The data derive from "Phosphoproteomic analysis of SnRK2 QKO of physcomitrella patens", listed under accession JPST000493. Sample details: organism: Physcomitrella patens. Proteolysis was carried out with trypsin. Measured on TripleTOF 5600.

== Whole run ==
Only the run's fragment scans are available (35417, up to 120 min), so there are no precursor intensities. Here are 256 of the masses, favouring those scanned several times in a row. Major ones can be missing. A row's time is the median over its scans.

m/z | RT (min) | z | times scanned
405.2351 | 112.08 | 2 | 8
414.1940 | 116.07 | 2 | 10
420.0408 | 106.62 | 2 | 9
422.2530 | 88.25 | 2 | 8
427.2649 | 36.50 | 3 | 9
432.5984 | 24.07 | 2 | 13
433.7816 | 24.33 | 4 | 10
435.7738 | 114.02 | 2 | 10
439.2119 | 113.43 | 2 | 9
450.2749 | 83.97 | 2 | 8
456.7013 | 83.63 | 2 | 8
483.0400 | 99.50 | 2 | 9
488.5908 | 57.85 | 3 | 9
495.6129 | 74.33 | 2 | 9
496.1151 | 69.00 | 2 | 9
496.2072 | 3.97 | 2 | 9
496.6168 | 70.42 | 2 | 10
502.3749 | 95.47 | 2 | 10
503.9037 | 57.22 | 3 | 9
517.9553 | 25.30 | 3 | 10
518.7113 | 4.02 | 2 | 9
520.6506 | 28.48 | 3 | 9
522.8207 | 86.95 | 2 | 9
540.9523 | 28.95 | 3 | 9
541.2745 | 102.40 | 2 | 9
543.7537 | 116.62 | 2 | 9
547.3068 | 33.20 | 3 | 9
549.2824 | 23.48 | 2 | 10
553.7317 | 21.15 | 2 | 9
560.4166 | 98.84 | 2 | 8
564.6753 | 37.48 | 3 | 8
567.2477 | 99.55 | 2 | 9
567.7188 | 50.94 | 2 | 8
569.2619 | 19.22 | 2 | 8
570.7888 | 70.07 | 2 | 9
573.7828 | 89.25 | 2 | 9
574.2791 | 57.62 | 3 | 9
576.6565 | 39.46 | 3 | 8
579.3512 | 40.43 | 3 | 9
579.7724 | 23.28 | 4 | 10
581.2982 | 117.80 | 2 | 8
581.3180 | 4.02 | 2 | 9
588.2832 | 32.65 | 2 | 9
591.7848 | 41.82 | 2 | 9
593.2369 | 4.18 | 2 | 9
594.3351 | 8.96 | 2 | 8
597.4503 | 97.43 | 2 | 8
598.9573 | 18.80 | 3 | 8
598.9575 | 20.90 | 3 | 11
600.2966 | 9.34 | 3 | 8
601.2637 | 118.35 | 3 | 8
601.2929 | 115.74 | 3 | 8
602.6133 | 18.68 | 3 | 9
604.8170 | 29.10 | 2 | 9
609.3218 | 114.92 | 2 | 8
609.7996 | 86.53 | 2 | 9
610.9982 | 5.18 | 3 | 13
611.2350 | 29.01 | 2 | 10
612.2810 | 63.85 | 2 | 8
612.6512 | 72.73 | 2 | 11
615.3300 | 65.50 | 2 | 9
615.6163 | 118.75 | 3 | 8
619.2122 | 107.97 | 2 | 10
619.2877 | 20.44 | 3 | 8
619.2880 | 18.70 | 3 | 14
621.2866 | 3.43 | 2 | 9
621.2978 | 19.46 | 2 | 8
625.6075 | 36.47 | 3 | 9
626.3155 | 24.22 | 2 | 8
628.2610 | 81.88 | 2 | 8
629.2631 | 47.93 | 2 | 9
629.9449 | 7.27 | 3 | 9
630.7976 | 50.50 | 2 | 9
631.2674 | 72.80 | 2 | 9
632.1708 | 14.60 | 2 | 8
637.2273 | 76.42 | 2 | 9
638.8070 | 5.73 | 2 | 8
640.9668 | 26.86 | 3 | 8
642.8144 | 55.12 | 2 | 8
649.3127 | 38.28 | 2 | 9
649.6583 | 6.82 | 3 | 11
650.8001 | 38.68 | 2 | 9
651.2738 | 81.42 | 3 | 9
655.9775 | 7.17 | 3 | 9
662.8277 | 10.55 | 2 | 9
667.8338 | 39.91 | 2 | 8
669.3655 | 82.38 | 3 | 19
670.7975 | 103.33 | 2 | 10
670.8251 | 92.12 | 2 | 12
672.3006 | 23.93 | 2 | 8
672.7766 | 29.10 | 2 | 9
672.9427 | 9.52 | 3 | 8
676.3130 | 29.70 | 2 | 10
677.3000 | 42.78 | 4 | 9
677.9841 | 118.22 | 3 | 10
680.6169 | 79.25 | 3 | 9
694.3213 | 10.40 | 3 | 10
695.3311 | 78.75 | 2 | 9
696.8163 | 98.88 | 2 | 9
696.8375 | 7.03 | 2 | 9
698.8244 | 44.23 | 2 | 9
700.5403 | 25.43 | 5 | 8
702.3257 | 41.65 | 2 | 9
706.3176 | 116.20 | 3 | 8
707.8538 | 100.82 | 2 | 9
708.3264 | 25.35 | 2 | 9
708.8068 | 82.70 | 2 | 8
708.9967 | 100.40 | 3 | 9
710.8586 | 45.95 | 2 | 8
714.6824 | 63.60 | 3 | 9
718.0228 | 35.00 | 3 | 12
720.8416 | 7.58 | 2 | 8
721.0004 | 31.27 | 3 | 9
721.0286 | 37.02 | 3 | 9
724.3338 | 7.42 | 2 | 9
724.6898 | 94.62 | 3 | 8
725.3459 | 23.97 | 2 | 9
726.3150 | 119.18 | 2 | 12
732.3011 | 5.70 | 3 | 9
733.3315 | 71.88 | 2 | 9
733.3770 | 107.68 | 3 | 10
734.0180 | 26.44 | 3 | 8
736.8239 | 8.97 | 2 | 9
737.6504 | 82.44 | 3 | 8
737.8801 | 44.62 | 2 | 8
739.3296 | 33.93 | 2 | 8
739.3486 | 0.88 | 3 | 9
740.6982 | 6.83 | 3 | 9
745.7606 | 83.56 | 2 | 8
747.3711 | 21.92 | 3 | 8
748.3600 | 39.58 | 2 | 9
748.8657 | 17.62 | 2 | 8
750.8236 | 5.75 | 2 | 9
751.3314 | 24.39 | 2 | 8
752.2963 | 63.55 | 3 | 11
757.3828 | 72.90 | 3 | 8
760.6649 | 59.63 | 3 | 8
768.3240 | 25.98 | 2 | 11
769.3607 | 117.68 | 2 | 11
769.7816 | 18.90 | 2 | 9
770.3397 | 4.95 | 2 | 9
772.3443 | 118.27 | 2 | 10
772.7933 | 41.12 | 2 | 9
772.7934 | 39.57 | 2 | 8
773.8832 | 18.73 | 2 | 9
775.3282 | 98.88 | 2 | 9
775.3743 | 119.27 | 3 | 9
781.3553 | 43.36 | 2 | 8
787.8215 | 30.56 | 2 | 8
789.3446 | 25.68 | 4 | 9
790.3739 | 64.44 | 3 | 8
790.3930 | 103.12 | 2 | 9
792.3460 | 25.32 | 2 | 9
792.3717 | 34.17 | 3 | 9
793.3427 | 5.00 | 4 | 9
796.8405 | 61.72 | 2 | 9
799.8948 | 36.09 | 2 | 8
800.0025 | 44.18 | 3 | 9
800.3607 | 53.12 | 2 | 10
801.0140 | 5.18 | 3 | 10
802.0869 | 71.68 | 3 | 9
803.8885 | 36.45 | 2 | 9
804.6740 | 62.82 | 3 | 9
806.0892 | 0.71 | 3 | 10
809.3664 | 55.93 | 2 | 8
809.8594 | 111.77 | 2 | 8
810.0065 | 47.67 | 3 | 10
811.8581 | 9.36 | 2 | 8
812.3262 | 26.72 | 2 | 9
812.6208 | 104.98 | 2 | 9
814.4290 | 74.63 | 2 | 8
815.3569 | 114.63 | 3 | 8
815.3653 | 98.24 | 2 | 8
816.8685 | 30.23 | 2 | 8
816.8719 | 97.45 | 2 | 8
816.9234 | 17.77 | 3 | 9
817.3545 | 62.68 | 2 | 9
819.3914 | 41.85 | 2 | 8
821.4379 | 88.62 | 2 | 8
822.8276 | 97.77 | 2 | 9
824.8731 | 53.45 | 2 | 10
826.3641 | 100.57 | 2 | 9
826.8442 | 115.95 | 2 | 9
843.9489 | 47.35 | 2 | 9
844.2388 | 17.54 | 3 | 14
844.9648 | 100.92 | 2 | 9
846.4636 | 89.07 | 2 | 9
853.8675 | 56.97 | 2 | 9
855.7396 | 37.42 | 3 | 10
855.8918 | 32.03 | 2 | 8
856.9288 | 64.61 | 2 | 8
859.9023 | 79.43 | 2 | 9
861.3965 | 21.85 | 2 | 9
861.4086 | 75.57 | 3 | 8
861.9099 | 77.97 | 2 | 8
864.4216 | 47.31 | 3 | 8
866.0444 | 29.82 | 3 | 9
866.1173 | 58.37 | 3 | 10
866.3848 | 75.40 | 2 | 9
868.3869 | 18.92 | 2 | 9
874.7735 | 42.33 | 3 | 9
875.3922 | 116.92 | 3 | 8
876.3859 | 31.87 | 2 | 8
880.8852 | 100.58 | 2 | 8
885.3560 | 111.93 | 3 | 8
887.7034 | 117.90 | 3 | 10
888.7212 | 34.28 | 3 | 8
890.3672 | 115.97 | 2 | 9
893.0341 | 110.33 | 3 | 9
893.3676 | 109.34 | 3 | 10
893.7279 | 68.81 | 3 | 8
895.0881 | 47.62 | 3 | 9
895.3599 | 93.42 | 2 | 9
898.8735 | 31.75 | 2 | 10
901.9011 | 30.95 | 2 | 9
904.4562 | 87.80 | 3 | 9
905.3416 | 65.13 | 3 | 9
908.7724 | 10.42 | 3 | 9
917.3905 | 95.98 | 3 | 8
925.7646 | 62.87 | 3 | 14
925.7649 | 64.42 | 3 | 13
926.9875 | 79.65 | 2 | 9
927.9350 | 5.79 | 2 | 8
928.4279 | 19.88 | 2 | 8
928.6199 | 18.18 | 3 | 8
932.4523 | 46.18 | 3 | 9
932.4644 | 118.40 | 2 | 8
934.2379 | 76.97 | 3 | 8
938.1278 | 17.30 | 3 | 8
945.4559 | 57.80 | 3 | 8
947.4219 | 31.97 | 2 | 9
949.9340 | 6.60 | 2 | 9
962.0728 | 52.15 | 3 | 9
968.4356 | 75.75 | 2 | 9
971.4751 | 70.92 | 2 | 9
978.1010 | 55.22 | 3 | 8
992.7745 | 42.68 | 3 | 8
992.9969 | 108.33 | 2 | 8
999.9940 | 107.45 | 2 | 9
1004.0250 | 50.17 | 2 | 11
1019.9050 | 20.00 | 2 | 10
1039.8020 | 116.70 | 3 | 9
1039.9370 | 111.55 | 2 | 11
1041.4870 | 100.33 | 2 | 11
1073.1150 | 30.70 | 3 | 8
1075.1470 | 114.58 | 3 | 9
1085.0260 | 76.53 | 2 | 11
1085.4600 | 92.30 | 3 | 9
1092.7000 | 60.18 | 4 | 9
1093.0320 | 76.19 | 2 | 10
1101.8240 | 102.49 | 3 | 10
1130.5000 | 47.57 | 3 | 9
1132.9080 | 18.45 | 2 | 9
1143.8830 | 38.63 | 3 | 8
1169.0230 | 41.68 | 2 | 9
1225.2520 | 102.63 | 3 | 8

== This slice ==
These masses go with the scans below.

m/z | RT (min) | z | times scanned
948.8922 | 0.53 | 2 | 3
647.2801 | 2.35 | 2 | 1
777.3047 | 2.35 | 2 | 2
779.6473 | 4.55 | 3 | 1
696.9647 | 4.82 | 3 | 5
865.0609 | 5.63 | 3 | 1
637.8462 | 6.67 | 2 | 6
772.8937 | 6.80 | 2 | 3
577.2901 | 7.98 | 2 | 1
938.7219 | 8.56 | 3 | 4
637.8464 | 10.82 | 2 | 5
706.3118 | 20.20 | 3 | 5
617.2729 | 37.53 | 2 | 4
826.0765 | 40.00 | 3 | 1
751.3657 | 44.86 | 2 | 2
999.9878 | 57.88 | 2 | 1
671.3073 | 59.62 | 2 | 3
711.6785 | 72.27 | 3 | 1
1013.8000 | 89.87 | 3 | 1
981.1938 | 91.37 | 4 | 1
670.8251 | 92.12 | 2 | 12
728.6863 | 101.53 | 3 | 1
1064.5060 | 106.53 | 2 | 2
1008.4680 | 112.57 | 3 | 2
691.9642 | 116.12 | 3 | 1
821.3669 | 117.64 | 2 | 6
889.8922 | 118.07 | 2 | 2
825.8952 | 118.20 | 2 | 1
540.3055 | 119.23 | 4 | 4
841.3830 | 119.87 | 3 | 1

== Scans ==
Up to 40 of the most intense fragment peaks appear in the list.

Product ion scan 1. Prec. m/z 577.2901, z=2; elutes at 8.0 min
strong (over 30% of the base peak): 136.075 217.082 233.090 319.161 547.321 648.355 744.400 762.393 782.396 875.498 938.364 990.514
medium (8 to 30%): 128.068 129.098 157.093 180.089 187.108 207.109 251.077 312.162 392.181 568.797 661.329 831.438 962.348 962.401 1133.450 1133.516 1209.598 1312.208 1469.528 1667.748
Peak labels: y(6) 648.355 | y(7) 762.393 | y(8) 875.498 | y(9) 990.514 | b(3) 392.181 | y(7)-H2O 744.400 | imm(Y) 136.075
Ranked matches:
1) YDLNTIEASK: 35%
2) YDILIGSTASN: 25%
The fragments do not clearly separate these candidates.

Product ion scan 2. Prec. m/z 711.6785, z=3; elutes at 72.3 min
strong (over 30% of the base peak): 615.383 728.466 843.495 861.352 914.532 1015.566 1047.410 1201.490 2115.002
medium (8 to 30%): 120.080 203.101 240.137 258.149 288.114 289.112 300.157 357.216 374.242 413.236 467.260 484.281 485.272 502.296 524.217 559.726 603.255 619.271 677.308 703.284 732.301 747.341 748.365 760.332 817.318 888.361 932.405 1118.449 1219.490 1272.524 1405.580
Peak labels: y(3) 374.242 | y(4) 502.296 | y(5) 615.383 | y(6) 728.466 | y(7) 843.495 | y(8) 914.532 | y(9) 1015.566 | b(5) 603.255 | b(6) 732.301 | b(7) 861.352 | b(9) 1047.410 | b(9)^2+ 524.217 | b(10) 1118.449 | b(10)^2+ 559.726 | b(11) 1219.490 | b(13) 1405.580 | b(13)^2+ 703.284 | y(3)-NH3 357.216 | y(4)-NH3 485.272 | b(11)-H2O 1201.490 | b(12)-H2O 1272.524 | a(2) 203.101 | internal-ADL 300.157 | internal-ADLL 413.236
Ranked matches:
1) TEEKDEEADATADLLQNLK: 99%

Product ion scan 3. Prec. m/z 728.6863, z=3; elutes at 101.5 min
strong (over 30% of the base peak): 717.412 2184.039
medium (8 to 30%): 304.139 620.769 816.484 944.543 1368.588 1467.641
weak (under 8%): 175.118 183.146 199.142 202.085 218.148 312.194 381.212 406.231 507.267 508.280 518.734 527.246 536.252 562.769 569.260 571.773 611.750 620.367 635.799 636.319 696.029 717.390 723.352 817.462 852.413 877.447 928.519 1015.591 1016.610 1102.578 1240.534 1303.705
Peak labels: y(2) 218.148 | y(4) 406.231 | y(6) 620.367 | y(7) 717.412 | y(8) 816.484 | y(9) 944.543 | y(10) 1015.591 | y(13) 1303.705 | b(11) 1240.534 | b(11)^2+ 620.769 | b(12) 1368.588 | b(13) 1467.641 | b(3)-H3PO4 304.139 | b(5)-H3PO4 569.260 | b(10)-H3PO4^2+ 536.252 | b(11)-H3PO4^2+ 571.773 | b(11)-H2O^2+ 611.750 | b(12)-H3PO4^2+ 635.799 | parent-H3PO4^3+ 696.029 | internal-SN 202.085 | internal-PLT 312.194
Ranked matches:
1) S(ph)PHQHTLSNSAQVPLTSTAK: 95%

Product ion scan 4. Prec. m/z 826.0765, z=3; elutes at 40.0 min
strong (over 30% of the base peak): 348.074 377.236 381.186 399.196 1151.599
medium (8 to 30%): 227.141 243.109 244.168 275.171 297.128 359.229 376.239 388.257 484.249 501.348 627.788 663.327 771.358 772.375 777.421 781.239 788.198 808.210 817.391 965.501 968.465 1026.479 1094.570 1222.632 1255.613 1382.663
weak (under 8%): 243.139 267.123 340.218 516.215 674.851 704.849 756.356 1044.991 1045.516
Peak labels: y(2) 275.171 | y(3) 388.257 | y(4) 501.348 | y(9) 1094.570 | y(10) 1151.599 | y(11) 1222.632 | y(13)^2+ 704.849 | b(9) 771.358 | b(11)^2+ 484.249 | b(15)^2+ 663.327 | b(16) 1382.663 | b(17)^2+ 756.356 | b(22)^2+ 1044.991
Ranked matches:
1) AAAGKGEDAPVTDAAGEDTFTIIQK: 90%

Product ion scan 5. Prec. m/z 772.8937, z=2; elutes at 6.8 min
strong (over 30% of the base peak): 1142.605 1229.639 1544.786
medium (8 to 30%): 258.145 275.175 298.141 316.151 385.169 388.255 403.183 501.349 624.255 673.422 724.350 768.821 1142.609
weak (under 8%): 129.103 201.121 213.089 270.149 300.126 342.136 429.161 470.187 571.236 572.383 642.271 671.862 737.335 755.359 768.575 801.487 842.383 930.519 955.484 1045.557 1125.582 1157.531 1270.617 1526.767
Peak labels: y(2) 275.175 | y(3) 388.255 | y(4) 501.349 | y(5) 572.383 | y(6) 673.422 | y(7) 801.487 | y(8) 930.519 | y(9) 1045.557 | y(10) 1142.605 | y(11) 1229.639 | y(12)^2+ 671.862 | b(3) 316.151 | b(4) 403.183 | b(11) 1157.531 | b(12) 1270.617 | y(1)-H2O 129.103 | y(2)-NH3 258.145 | y(10)-NH3 1125.582 | b(3)-H2O 298.141 | b(4)-H2O 385.169 | parent 1544.786 | internal-PD 213.089 | internal-SPDE 429.161 | internal-PDEQ 470.187 | internal-PDEQT 571.236 | internal-PDEQTA 642.271
Ranked matches:
1) DSISPDEQTALIQK: 99%

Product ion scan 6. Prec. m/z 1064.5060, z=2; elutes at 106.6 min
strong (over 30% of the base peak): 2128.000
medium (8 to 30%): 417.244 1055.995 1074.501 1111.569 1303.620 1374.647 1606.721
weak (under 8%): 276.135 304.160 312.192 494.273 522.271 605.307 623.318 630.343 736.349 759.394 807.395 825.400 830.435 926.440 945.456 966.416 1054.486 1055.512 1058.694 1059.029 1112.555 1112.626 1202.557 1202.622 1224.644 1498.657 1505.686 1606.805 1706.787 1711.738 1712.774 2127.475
Peak labels: y(2) 304.160 | y(3) 417.244 | y(6) 759.394 | y(7) 830.435 | y(8) 945.456 | y(9) 1074.501 | y(10) 1202.557 | y(11) 1303.620 | y(12) 1374.647 | y(13) 1505.686 | y(14) 1606.721 | b(3) 276.135 | b(5) 522.271 | b(6) 623.318 | b(8) 825.400 | b(9) 926.440 | b(10) 1054.486 | b(14) 1498.657 | b(16) 1711.738 | b(6)-H2O 605.307 | b(7)-H2O 736.349 | b(8)-H2O 807.395 | a(5) 494.273 | parent-H2O^2+ 1055.512 | parent-NH3^2+ 1055.995 | parent 2128.000
Ranked matches:
1) GFAFVTMATQEDAENVIER: 99%

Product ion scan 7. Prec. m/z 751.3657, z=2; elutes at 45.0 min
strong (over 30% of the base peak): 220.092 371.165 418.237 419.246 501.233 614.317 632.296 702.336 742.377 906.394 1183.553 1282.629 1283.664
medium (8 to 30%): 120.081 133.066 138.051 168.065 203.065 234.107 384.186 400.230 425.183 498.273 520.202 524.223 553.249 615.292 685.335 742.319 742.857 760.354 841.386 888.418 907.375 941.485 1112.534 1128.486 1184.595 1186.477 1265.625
Peak labels: y(2) 220.092 | y(7) 632.296 | y(8) 760.354 | y(9) 888.418 | b(2) 203.065 | b(6) 501.233 | b(7) 614.317 | b(8) 742.377 | b(10) 941.485 | b(12) 1112.534 | b(13) 1183.553 | b(14) 1282.629 | b(14)-NH3 1265.625 | parent-NH3^2+ 742.857 | internal-QAGN 371.165
Ranked matches:
1) DSAGGLLQQAGNAVSN: 99%

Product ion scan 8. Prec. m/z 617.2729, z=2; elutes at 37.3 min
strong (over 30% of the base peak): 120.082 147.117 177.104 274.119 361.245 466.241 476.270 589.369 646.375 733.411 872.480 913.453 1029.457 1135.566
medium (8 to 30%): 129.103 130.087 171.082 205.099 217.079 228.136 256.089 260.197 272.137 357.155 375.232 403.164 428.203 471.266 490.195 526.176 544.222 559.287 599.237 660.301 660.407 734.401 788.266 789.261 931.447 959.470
Peak labels: y(2) 260.197 | y(3) 361.245 | y(4) 476.270 | y(6) 646.375 | y(7) 733.411 | y(9) 1029.457 | b(2) 205.099 | y(1)-H2O 129.103 | y(1)-NH3 130.087 | y(9)-H3PO4^2+ 466.241 | b(3)-H3PO4 274.119 | b(4)-H3PO4 403.164 | b(5)-H3PO4 490.195 | b(7)-H3PO4 660.301 | a(2) 177.104 | imm(F) 120.082
Ranked matches:
1) GFS(ph)ESGIDTLK: 99%

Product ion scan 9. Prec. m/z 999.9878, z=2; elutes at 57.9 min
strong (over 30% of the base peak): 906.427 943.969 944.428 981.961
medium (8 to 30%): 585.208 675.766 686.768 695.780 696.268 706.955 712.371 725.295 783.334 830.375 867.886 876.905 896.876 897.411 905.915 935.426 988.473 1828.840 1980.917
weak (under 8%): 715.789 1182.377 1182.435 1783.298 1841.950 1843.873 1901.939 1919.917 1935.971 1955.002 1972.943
Peak labels: none
Ranked matches: no peptide assigned

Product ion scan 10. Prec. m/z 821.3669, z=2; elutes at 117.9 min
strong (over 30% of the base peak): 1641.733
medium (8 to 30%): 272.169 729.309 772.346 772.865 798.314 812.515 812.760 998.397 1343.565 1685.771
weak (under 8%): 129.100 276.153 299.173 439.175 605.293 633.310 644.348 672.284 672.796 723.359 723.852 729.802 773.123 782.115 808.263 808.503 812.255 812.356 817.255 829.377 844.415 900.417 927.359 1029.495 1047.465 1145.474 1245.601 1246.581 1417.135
Peak labels: y(2) 272.169 | y(3) 439.175 | y(7) 798.314 | y(8) 927.359 | y(9) 998.397 | y(10) 1145.474 | y(12) 1343.565 | y(12)^2+ 672.284 | y(13)^2+ 729.309 | b(3) 299.173 | b(6) 644.348 | b(8) 844.415 | y(8)-H3PO4 829.377 | y(9)-H3PO4 900.417 | y(10)-H3PO4 1047.465 | y(12)-H3PO4 1245.601 | parent-H2O^2+ 812.356 | parent 1641.733
Ranked matches:
1) AINPTFAEGSQSS(ph)PR: 95%

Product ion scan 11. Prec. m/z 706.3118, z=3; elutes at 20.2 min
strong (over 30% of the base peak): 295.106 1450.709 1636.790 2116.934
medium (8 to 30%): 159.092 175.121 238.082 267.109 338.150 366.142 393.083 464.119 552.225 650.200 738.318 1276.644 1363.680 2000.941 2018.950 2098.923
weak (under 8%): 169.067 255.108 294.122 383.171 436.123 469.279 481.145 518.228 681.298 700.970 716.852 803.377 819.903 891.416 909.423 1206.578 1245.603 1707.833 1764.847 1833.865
Peak labels: none
Ranked matches: no peptide assigned

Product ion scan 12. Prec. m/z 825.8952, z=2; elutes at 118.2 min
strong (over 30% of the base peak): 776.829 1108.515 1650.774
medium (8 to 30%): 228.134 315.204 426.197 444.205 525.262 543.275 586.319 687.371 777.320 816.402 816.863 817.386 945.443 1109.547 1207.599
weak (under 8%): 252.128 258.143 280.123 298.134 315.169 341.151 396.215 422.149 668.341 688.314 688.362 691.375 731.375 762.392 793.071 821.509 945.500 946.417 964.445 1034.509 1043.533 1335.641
Peak labels: y(5) 586.319 | y(6) 687.371 | y(7) 816.402 | y(8) 945.443 | y(9) 1108.515 | y(10) 1207.599 | y(11) 1335.641 | b(4) 444.205 | b(5) 543.275 | b(8) 964.445 | b(4)-H2O 426.197 | b(5)-H2O 525.262 | b(8)-H2O 946.417 | parent-NH3^2+ 817.386 | parent 1650.774 | internal-VQ 228.134
Ranked matches:
1) ESVQVYEETPDQVK: 99%

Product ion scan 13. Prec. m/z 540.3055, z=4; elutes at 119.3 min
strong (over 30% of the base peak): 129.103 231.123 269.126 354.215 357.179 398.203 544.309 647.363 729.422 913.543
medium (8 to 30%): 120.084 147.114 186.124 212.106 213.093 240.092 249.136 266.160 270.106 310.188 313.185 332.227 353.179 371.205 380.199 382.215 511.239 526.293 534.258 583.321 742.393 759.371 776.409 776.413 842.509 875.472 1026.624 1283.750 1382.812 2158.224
Peak labels: y(1) 147.114 | y(3) 332.227 | y(5) 544.309 | y(7) 729.422 | y(8) 842.509 | y(9) 913.543 | y(10) 1026.624 | y(12) 1283.750 | y(13) 1382.812 | b(2) 266.160 | b(6) 647.363 | b(7) 776.409 | b(8) 875.472 | y(1)-H2O 129.103 | y(5)-H2O 526.293 | b(2)-NH3 249.136 | b(7)-NH3 759.371 | b(7)-NH3^2+ 380.199 | internal-GK 186.124 | internal-PNG 269.126 | internal-QLA 313.185 | internal-VEQ 357.179 | internal-GKPD 398.203
Ranked matches:
1) KHPNGLEVEQLAIGKPDGKK: 99%

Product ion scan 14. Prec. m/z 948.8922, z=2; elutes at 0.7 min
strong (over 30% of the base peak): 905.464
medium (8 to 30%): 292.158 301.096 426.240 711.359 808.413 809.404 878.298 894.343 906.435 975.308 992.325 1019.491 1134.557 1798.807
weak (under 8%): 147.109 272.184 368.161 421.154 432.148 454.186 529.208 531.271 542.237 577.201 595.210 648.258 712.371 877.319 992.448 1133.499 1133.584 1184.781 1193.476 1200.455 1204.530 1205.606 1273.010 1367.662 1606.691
Peak labels: y(4) 426.240 | y(7) 711.359 | y(8) 808.413 | y(9) 905.464 | y(10) 1019.491 | y(13) 1367.662 | b(9) 992.325 | b(5)-H3PO4 432.148 | b(6)-H3PO4 595.210 | b(9)-H3PO4 894.343 | b(9)-NH3 975.308
Ranked matches:
1) T(ph)M(ox)SGGYANNPPPGMGPPR: 65%
2) TM(ox)S(ph)GGYANNPPPGMGPPR: 25%
The site of the modification is ambiguous.

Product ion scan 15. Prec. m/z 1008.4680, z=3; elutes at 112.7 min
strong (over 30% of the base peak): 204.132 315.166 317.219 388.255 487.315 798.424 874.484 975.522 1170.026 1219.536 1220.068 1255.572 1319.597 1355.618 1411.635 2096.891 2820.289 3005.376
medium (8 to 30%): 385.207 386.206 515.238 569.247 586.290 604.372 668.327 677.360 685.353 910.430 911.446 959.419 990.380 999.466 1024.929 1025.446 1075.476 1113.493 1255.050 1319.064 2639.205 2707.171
Peak labels: y(2) 204.132 | y(3) 317.219 | y(4) 388.255 | y(5) 487.315 | y(9) 874.484 | y(10) 975.522 | y(20) 2096.891 | y(21)^2+ 1113.493 | y(22)^2+ 1170.026 | y(25)^2+ 1319.597 | y(27)^2+ 1411.635 | b(3) 315.166 | b(4) 386.206 | b(5) 515.238 | b(6) 586.290 | b(7) 685.353 | b(8) 798.424 | b(18)^2+ 959.419 | b(19)^2+ 1024.929 | b(20)^2+ 1075.476 | b(26) 2707.171 | b(27) 2820.289 | b(6)-NH3 569.247 | b(7)-NH3 668.327 | internal-LAEA 385.207
Ranked matches:
1) NSLAEAVIEGTGDHAC(cam)EYMTGGC(cam)IVAIGK: 99%

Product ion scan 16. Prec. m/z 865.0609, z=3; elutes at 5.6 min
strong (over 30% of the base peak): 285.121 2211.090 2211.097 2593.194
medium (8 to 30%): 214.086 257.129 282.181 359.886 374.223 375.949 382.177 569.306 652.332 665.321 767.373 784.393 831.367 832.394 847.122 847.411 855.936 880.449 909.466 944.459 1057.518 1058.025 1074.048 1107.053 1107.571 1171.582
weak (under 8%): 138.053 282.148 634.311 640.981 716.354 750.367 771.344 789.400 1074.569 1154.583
Peak labels: y(5) 569.306 | y(7) 831.367 | y(8) 944.459 | y(11) 1171.582 | y(22) 2211.090 | y(7)-CH4SO 767.373 | y(8)-CH4SO 880.449 | b(3)-H3PO4 214.086 | b(4)-H3PO4 285.121 | b(5)-H3PO4 382.177 | b(8)-H3PO4 665.321 | parent-H3PO4^3+ 832.394 | internal-PPS 282.148
Ranked matches:
1) S(ph)GSAPPSVEGSLAAMGGLLDM(ox)PTSHK: 55%
2) SGS(ph)APPSVEGSLAAMGGLLDM(ox)PTSHK: 35%
The site of the modification is ambiguous.

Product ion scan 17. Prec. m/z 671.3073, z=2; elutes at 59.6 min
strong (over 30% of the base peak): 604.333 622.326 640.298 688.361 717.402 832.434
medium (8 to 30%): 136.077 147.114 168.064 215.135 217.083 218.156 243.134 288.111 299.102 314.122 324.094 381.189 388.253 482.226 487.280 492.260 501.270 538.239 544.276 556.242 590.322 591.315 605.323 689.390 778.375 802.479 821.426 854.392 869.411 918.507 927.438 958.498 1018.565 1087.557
Peak labels: y(1) 147.114 | y(4) 388.253 | y(6) 604.333 | y(7) 717.402 | y(8) 832.434 | b(3) 324.094 | y(10)-H3PO4 1087.557 | y(10)-H3PO4^2+ 544.276 | b(6)-H3PO4 640.298 | b(9)-H3PO4 927.438 | parent-H3PO4^2+ 622.326 | internal-SE 217.083
Ranked matches:
1) VGS(ph)WDLSEAVAK: 99%

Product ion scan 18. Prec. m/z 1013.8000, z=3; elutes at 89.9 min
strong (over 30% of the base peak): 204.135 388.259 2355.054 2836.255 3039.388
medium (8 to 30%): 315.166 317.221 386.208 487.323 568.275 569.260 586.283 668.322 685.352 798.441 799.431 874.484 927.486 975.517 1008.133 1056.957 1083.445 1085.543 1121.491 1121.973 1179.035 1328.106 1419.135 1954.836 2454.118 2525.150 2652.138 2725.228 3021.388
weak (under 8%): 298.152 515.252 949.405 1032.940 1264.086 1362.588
Against scan 15, this peptide measures about 16.00 Da heavier. Shared peaks include that scan's b(7), b(8), y(2), y(3), y(4), y(5), y(9) and y(10). Shifted by that mass, divided by the ion's charge: that scan's b(19)^2+ to 1032.940, b(27) to 2836.255, y(21)^2+ to 1121.491.
Peak labels: y(2) 204.135 | y(3) 317.221 | y(4) 388.259 | y(5) 487.323 | y(9) 874.484 | y(10) 975.517 | y(17)^2+ 949.405 | y(18) 1954.836 | y(20)^2+ 1056.957 | y(21)^2+ 1121.491 | y(22) 2355.054 | y(23) 2454.118 | y(24) 2525.150 | y(26) 2725.228 | b(3) 315.166 | b(4) 386.208 | b(5) 515.252 | b(6) 586.283 | b(7) 685.352 | b(8) 798.441 | b(9) 927.486 | b(11) 1085.543 | b(19)^2+ 1032.940 | b(20)^2+ 1083.445 | b(25) 2652.138 | b(27) 2836.255 | b(6)-H2O 568.275 | b(6)-NH3 569.260 | b(7)-NH3 668.322 | parent-NH3^3+ 1008.133 | parent 3039.388
Ranked matches:
1) NSLAEAVIEGTGDHAC(cam)EYM(ox)TGGC(cam)IVAIGK: 99%

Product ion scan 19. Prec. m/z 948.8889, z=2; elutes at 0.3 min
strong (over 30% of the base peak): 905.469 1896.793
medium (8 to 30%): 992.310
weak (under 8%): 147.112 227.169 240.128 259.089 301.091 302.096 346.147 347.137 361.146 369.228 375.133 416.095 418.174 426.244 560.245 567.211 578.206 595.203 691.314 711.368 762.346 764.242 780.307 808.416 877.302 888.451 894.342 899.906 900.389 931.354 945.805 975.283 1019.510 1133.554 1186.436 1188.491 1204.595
Peak labels: y(3) 369.228 | y(4) 426.244 | y(7) 711.368 | y(8) 808.416 | y(9) 905.469 | y(10) 1019.510 | y(11) 1133.554 | y(12) 1204.595 | b(3) 416.095 | b(7) 764.242 | b(9) 992.310 | b(11) 1186.436 | y(9)-NH3 888.451 | b(4)-H3PO4 375.133 | b(8)-H3PO4 780.307 | b(9)-H3PO4 894.342 | b(9)-NH3 975.283 | parent-H3PO4^2+ 899.906 | parent 1896.793
Ranked matches:
1) T(ph)M(ox)SGGYANNPPPGMGPPR: 65%
2) TM(ox)S(ph)GGYANNPPPGMGPPR: 35%
The site of the modification is ambiguous.

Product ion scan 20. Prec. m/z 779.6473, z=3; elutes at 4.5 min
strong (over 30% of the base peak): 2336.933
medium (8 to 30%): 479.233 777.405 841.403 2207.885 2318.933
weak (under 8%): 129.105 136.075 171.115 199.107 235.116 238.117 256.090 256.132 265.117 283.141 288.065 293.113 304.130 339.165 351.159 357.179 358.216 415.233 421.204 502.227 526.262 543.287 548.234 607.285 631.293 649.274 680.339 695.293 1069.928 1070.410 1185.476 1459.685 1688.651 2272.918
Peak labels: y(5) 479.233 | y(6) 607.285 | y(8) 841.403 | y(8)^2+ 421.204 | y(12) 1688.651 | y(16)^2+ 1069.928 | b(2) 199.107 | b(3) 256.132 | b(4) 357.179 | b(6) 649.274 | y(5)-CH4SO 415.233 | y(6)-CH4SO 543.287 | y(8)-CH4SO 777.405 | b(3)-H2O 238.117 | b(4)-H2O 339.165 | b(5)-H2O 502.227 | a(2) 171.115 | parent 2336.933 | internal-PGTYE 548.234 | imm(Y) 136.075
Ranked matches:
1) TPGTYEFYC(gsh)EPHQGAGM(ox)K: 35%

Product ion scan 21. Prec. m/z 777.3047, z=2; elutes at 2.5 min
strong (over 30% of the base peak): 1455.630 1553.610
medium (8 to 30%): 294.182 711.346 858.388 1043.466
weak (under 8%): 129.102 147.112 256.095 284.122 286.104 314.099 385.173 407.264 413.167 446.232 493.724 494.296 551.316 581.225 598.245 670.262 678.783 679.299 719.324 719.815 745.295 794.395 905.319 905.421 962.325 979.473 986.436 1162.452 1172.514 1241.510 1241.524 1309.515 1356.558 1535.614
Peak labels: y(1) 147.112 | y(2) 294.182 | y(3) 407.264 | y(4) 494.296 | y(5) 551.316 | y(6) 711.346 | y(7) 858.388 | y(8) 986.436 | y(8)^2+ 493.724 | y(9) 1043.466 | y(10) 1172.514 | y(11)^2+ 670.262 | y(1)-H2O 129.102 | y(11)-H3PO4 1241.524 | y(12)-H3PO4 1356.558 | y(12)-H3PO4^2+ 678.783 | b(3)-H3PO4 284.122 | b(4)-H3PO4 413.167 | b(6)-H3PO4 598.245 | b(7)-H3PO4 745.295 | b(8)-H3PO4 905.319 | b(9)-H3PO4 962.325 | b(11)-H3PO4 1162.452 | b(12)-H3PO4 1309.515
Ranked matches:
1) VDS(ph)EGQM(ox)C(cam)GSIFK: 99%

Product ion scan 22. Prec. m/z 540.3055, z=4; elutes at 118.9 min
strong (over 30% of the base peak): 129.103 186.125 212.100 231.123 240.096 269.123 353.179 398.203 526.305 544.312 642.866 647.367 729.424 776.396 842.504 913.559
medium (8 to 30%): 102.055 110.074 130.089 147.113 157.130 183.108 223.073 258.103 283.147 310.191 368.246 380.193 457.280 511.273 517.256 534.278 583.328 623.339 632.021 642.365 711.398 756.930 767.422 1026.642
The same precursor as scan 13 and at about the same time. The peaks in common include that scan's b(6), b(7), y(1), y(5), y(7), y(8), y(9) and y(10).
Peak labels: y(1) 147.113 | y(5) 544.312 | y(7) 729.424 | y(8) 842.504 | y(9) 913.559 | y(9)^2+ 457.280 | y(10) 1026.642 | y(12)^2+ 642.365 | b(5) 534.278 | b(6) 647.367 | b(7) 776.396 | b(11)^2+ 623.339 | y(1)-H2O 129.103 | y(1)-NH3 130.089 | y(5)-H2O 526.305 | b(5)-NH3 517.256 | b(7)-NH3^2+ 380.193 | internal-GK 186.125 | internal-GKPD 398.203 | imm(E) 102.055 | imm(H) 110.074
Ranked matches:
1) KHPNGLEVEQLAIGKPDGKK: 99%

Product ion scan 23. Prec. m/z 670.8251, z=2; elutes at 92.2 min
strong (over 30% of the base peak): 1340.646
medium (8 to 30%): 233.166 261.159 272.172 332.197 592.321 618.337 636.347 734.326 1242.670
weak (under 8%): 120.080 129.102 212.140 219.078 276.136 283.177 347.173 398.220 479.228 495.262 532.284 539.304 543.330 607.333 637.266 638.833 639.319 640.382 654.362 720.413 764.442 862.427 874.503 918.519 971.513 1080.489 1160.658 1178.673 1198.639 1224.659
Peak labels: y(2) 272.172 | y(5) 637.266 | y(6) 734.326 | y(7) 862.427 | y(9) 1080.489 | b(2) 261.159 | b(3) 332.197 | b(4) 479.228 | b(5) 607.333 | y(5)-H3PO4 539.304 | y(6)-H3PO4 636.347 | y(7)-H3PO4 764.442 | b(5)-CH4SO 543.330 | b(6)-CH4SO 640.382 | b(9)-H3PO4 971.513 | a(2) 233.166 | parent 1340.646 | internal-AM(ox) 219.078 | internal-M(ox)K 276.136 | internal-AM(ox)K 347.173 | imm(F) 120.080
Ranked matches:
1) FLAM(ox)KPPTS(ph)PR: 95%

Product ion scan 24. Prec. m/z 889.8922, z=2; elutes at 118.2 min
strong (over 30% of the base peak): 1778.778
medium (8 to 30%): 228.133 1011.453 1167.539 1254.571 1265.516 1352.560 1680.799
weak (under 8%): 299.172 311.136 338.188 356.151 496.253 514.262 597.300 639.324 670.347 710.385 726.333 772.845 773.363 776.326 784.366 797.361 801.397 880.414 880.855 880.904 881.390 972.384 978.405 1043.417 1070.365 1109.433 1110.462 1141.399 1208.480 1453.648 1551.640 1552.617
Peak labels: y(2) 338.188 | y(4) 496.253 | y(5) 597.300 | y(6) 726.333 | y(8) 978.405 | y(9) 1109.433 | y(10) 1208.480 | y(11) 1265.516 | y(12) 1352.560 | y(14) 1551.640 | y(14)^2+ 776.326 | b(2) 228.133 | b(3) 299.172 | b(5) 514.262 | b(7) 670.347 | b(8) 801.397 | y(8)-H3PO4 880.414 | y(9)-H3PO4 1011.453 | y(11)-H3PO4 1167.539 | y(12)-H3PO4 1254.571 | y(14)-H3PO4 1453.648 | b(8)-NH3 784.366 | parent-H2O^2+ 880.904 | parent-NH3^2+ 881.390 | parent 1778.778
Ranked matches:
1) VQAQSGVMT(ph)AETGTYR: 98%

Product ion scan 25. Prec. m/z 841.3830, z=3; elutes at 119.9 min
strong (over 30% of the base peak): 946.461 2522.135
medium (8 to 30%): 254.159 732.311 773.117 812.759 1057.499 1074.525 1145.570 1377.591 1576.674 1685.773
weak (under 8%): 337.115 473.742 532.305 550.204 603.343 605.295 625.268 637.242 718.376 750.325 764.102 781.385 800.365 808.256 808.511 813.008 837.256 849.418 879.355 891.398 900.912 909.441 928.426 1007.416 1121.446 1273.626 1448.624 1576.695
Peak labels: y(5) 532.305 | y(6) 603.343 | y(7) 718.376 | y(8) 849.418 | y(9) 946.461 | y(9)^2+ 473.742 | y(10) 1074.525 | y(11) 1145.570 | y(12) 1273.626 | b(2) 254.159 | b(4) 550.204 | b(5) 637.242 | b(6) 750.325 | b(7) 879.355 | b(8) 1007.416 | b(9) 1121.446 | b(10)^2+ 625.268 | b(11) 1377.591 | b(12) 1448.624 | b(13) 1576.674 | y(10)-NH3 1057.499 | b(6)-H2O 732.311 | b(7)-H3PO4 781.385 | b(8)-H3PO4 909.441 | parent 2522.135
Ranked matches:
1) RPS(ph)ESIEQNQQAQPMDASANLK: 95%

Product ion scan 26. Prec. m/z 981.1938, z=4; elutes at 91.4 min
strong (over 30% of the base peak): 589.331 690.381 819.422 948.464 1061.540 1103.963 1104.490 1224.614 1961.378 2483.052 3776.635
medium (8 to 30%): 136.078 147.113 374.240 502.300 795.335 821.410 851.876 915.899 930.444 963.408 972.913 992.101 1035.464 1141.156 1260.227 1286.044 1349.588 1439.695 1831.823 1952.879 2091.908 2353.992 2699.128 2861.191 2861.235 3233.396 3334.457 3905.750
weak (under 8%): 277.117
Peak labels: y(1) 147.113 | y(3) 374.240 | y(4) 502.300 | y(5) 589.331 | y(6) 690.381 | y(7) 819.422 | y(8) 948.464 | y(9) 1061.540 | y(10) 1224.614 | y(12) 1439.695 | b(9) 963.408 | b(14)^2+ 795.335 | b(15)^2+ 851.876 | b(16)^2+ 915.899 | b(17)^2+ 972.913 | b(18) 2091.908 | b(19)^2+ 1103.963 | b(20) 2353.992 | b(21) 2483.052 | b(23)^2+ 1349.588 | b(24) 2861.191 | b(25)^3+ 992.101 | y(8)-H2O 930.444 | parent^2+ 1961.378 | internal-FE 277.117 | imm(Y) 136.078
Ranked matches:
1) FGSGNRDNDEERPDLQNFDFESQYLEETSQQVK: 99%

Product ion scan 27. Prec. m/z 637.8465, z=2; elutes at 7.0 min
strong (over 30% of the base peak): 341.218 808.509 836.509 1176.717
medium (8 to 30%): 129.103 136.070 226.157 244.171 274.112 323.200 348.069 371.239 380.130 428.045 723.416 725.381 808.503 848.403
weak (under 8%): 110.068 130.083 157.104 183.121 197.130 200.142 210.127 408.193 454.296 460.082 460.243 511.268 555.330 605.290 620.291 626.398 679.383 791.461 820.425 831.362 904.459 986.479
Peak labels: y(3) 341.218 | y(4) 454.296 | y(8) 904.459 | b(3) 371.239 | b(5) 555.330 | y(1)-H2O 129.103 | y(2)-H2O 226.157 | b(7)-H3PO4 723.416 | b(8)-H3PO4 836.509
Ranked matches:
1) RLTPSVS(ph)LPPK: 80%
2) RLTPS(ph)VSLPPK: 10%
The site of the modification is ambiguous.

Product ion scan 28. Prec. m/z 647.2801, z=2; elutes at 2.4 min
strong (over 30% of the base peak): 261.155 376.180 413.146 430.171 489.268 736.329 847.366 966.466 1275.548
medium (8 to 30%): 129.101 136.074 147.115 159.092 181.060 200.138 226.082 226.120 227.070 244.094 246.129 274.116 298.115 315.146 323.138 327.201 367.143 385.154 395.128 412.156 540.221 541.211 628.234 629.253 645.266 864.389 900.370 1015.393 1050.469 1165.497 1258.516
Peak labels: y(1) 147.115 | y(2) 261.155 | y(3) 376.180 | y(4) 489.268 | y(6) 736.329 | y(7) 864.389 | y(8) 1050.469 | y(9) 1165.497 | b(2) 244.094 | b(3) 430.171 | b(5) 645.266 | y(1)-H2O 129.101 | y(7)-NH3 847.366 | b(2)-H2O 226.082 | b(2)-NH3 227.070 | b(3)-H2O 412.156 | b(3)-NH3 413.146 | b(4)-H2O 540.221 | b(4)-NH3 541.211 | b(5)-NH3 628.234 | b(7)-H2O 900.370 | b(8)-H2O 1015.393 | internal-WQ 315.146 | imm(W) 159.092
Ranked matches:
1) QDWQSC(cam)LDNK: 99%

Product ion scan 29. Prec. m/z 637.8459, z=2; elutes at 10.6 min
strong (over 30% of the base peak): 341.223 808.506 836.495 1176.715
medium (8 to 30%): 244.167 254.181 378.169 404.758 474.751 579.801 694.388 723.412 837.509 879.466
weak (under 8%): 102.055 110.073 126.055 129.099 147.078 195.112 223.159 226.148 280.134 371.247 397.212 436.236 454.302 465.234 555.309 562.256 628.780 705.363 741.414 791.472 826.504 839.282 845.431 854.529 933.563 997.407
Peak labels: y(2) 244.167 | y(3) 341.223 | y(4) 454.302 | b(3) 371.247 | b(7)-H3PO4 723.412 | b(8)-H3PO4 836.495 | b(9)-H3PO4 933.563
Ranked matches:
1) RLTPSVS(ph)LPPK: 40%
2) RLTPS(ph)VSLPPK: 35%
3) RLT(ph)PSVSLPPK: 15%
The site of the modification is ambiguous.

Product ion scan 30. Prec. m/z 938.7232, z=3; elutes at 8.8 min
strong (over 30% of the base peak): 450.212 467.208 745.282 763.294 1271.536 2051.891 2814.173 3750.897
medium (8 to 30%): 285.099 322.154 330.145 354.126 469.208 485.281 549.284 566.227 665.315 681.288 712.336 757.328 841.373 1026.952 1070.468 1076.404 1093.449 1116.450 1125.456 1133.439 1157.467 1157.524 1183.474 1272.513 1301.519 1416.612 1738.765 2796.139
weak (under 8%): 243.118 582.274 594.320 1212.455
Peak labels: y(2) 322.154 | y(3) 450.212 | y(4) 549.284 | y(5) 712.336 | y(8) 1070.468 | y(9) 1157.467 | y(10) 1271.536 | y(12)^2+ 757.328 | y(14)^2+ 841.373 | y(15) 1738.765 | y(18) 2051.891 | b(2) 285.099 | b(4)^2+ 243.118 | b(5) 582.274 | b(6) 763.294 | b(9) 1076.404 | b(10) 1133.439 | b(12) 1301.519 | y(7)-H2O^2+ 469.208 | b(3)-H2O 354.126 | b(4)-H2O 467.208 | b(6)-H3PO4 665.315 | b(6)-H2O 745.282 | b(11)-H2O 1212.455 | parent 2814.173 | internal-QNS 330.145
Ranked matches:
1) HM(ox)SLPT(ph)PTDGPANQNSDDQYVQM(ox)R: 55%
2) HM(ox)S(ph)LPTPTDGPANQNSDDQYVQM(ox)R: 40%
The site of the modification is ambiguous.

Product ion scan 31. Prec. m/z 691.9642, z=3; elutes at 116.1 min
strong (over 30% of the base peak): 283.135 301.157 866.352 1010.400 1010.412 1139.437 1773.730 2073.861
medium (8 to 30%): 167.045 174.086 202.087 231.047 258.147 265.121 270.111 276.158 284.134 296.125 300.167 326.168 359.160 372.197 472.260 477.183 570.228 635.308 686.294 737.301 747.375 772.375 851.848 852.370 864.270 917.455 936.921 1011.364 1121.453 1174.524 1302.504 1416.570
Peak labels: y(2) 276.158 | y(7) 1139.437 | y(7)^2+ 570.228 | y(8) 1302.504 | y(12)^2+ 851.848 | y(13) 1773.730 | y(14)^2+ 936.921 | b(2) 202.087 | b(3) 301.157 | b(4) 372.197 | b(8) 772.375 | y(2)-H2O 258.147 | b(3)-H2O 283.135 | b(9)-H2O 917.455 | a(2) 174.086 | parent-NH3^3+ 686.294 | internal-ETQ 359.160
Ranked matches:
1) NSVATGELYPC(gsh)ETQEK: 35%

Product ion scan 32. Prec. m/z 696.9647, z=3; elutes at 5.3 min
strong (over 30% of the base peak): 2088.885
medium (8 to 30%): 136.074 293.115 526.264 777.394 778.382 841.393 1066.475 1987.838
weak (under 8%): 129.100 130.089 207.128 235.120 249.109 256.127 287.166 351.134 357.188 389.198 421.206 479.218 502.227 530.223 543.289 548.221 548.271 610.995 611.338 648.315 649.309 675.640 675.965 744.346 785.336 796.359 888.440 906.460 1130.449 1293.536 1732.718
Peak labels: y(7) 744.346 | y(8) 841.393 | y(8)^2+ 421.206 | y(11) 1293.536 | y(13)^2+ 785.336 | y(14) 1732.718 | y(17) 1987.838 | b(3) 256.127 | b(7) 796.359 | y(1)-NH3 130.089 | y(6)-CH4SO 543.289 | y(10)-CH4SO 1066.475 | b(5)-H2O 502.227 | parent 2088.885 | imm(Y) 136.074
Ranked matches:
1) TPGTYEFYC(cam)EPHQGAGM(ox)K: 90%

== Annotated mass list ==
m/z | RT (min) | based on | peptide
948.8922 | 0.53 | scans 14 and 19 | T(ph)M(ox)SGGYANNPPPGMGPPR (site uncertain)
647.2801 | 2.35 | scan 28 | QDWQSC(cam)LDNK
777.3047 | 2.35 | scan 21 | VDS(ph)EGQM(ox)C(cam)GSIFK
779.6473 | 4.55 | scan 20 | TPGTYEFYC(gsh)EPHQGAGM(ox)K (only a guess)
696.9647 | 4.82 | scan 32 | TPGTYEFYC(cam)EPHQGAGM(ox)K
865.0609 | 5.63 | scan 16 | S(ph)GSAPPSVEGSLAAMGGLLDM(ox)PTSHK (site uncertain)
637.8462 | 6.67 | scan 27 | RLTPSVS(ph)LPPK (site uncertain)
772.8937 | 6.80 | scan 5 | DSISPDEQTALIQK
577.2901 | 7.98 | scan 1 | YDLNTIEASK (only a guess)
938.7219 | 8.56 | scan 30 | HM(ox)SLPT(ph)PTDGPANQNSDDQYVQM(ox)R (site uncertain)
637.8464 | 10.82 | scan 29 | RLTPSVS(ph)LPPK (site uncertain)
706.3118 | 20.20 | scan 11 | unassigned
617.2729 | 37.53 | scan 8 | GFS(ph)ESGIDTLK
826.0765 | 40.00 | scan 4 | AAAGKGEDAPVTDAAGEDTFTIIQK
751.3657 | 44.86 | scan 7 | DSAGGLLQQAGNAVSN
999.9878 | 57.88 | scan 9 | unassigned
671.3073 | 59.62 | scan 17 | VGS(ph)WDLSEAVAK
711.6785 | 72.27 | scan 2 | TEEKDEEADATADLLQNLK
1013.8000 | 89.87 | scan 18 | NSLAEAVIEGTGDHAC(cam)EYM(ox)TGGC(cam)IVAIGK
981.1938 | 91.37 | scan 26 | FGSGNRDNDEERPDLQNFDFESQYLEETSQQVK
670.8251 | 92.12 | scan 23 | FLAM(ox)KPPTS(ph)PR
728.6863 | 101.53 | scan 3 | S(ph)PHQHTLSNSAQVPLTSTAK
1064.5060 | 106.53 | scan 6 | GFAFVTMATQEDAENVIER
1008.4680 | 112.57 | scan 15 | NSLAEAVIEGTGDHAC(cam)EYMTGGC(cam)IVAIGK
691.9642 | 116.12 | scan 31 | NSVATGELYPC(gsh)ETQEK (only a guess)
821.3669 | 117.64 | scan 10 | AINPTFAEGSQSS(ph)PR
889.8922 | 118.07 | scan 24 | VQAQSGVMT(ph)AETGTYR
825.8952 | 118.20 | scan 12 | ESVQVYEETPDQVK
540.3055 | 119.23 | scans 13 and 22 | KHPNGLEVEQLAIGKPDGKK
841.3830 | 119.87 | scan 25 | RPS(ph)ESIEQNQQAQPMDASANLK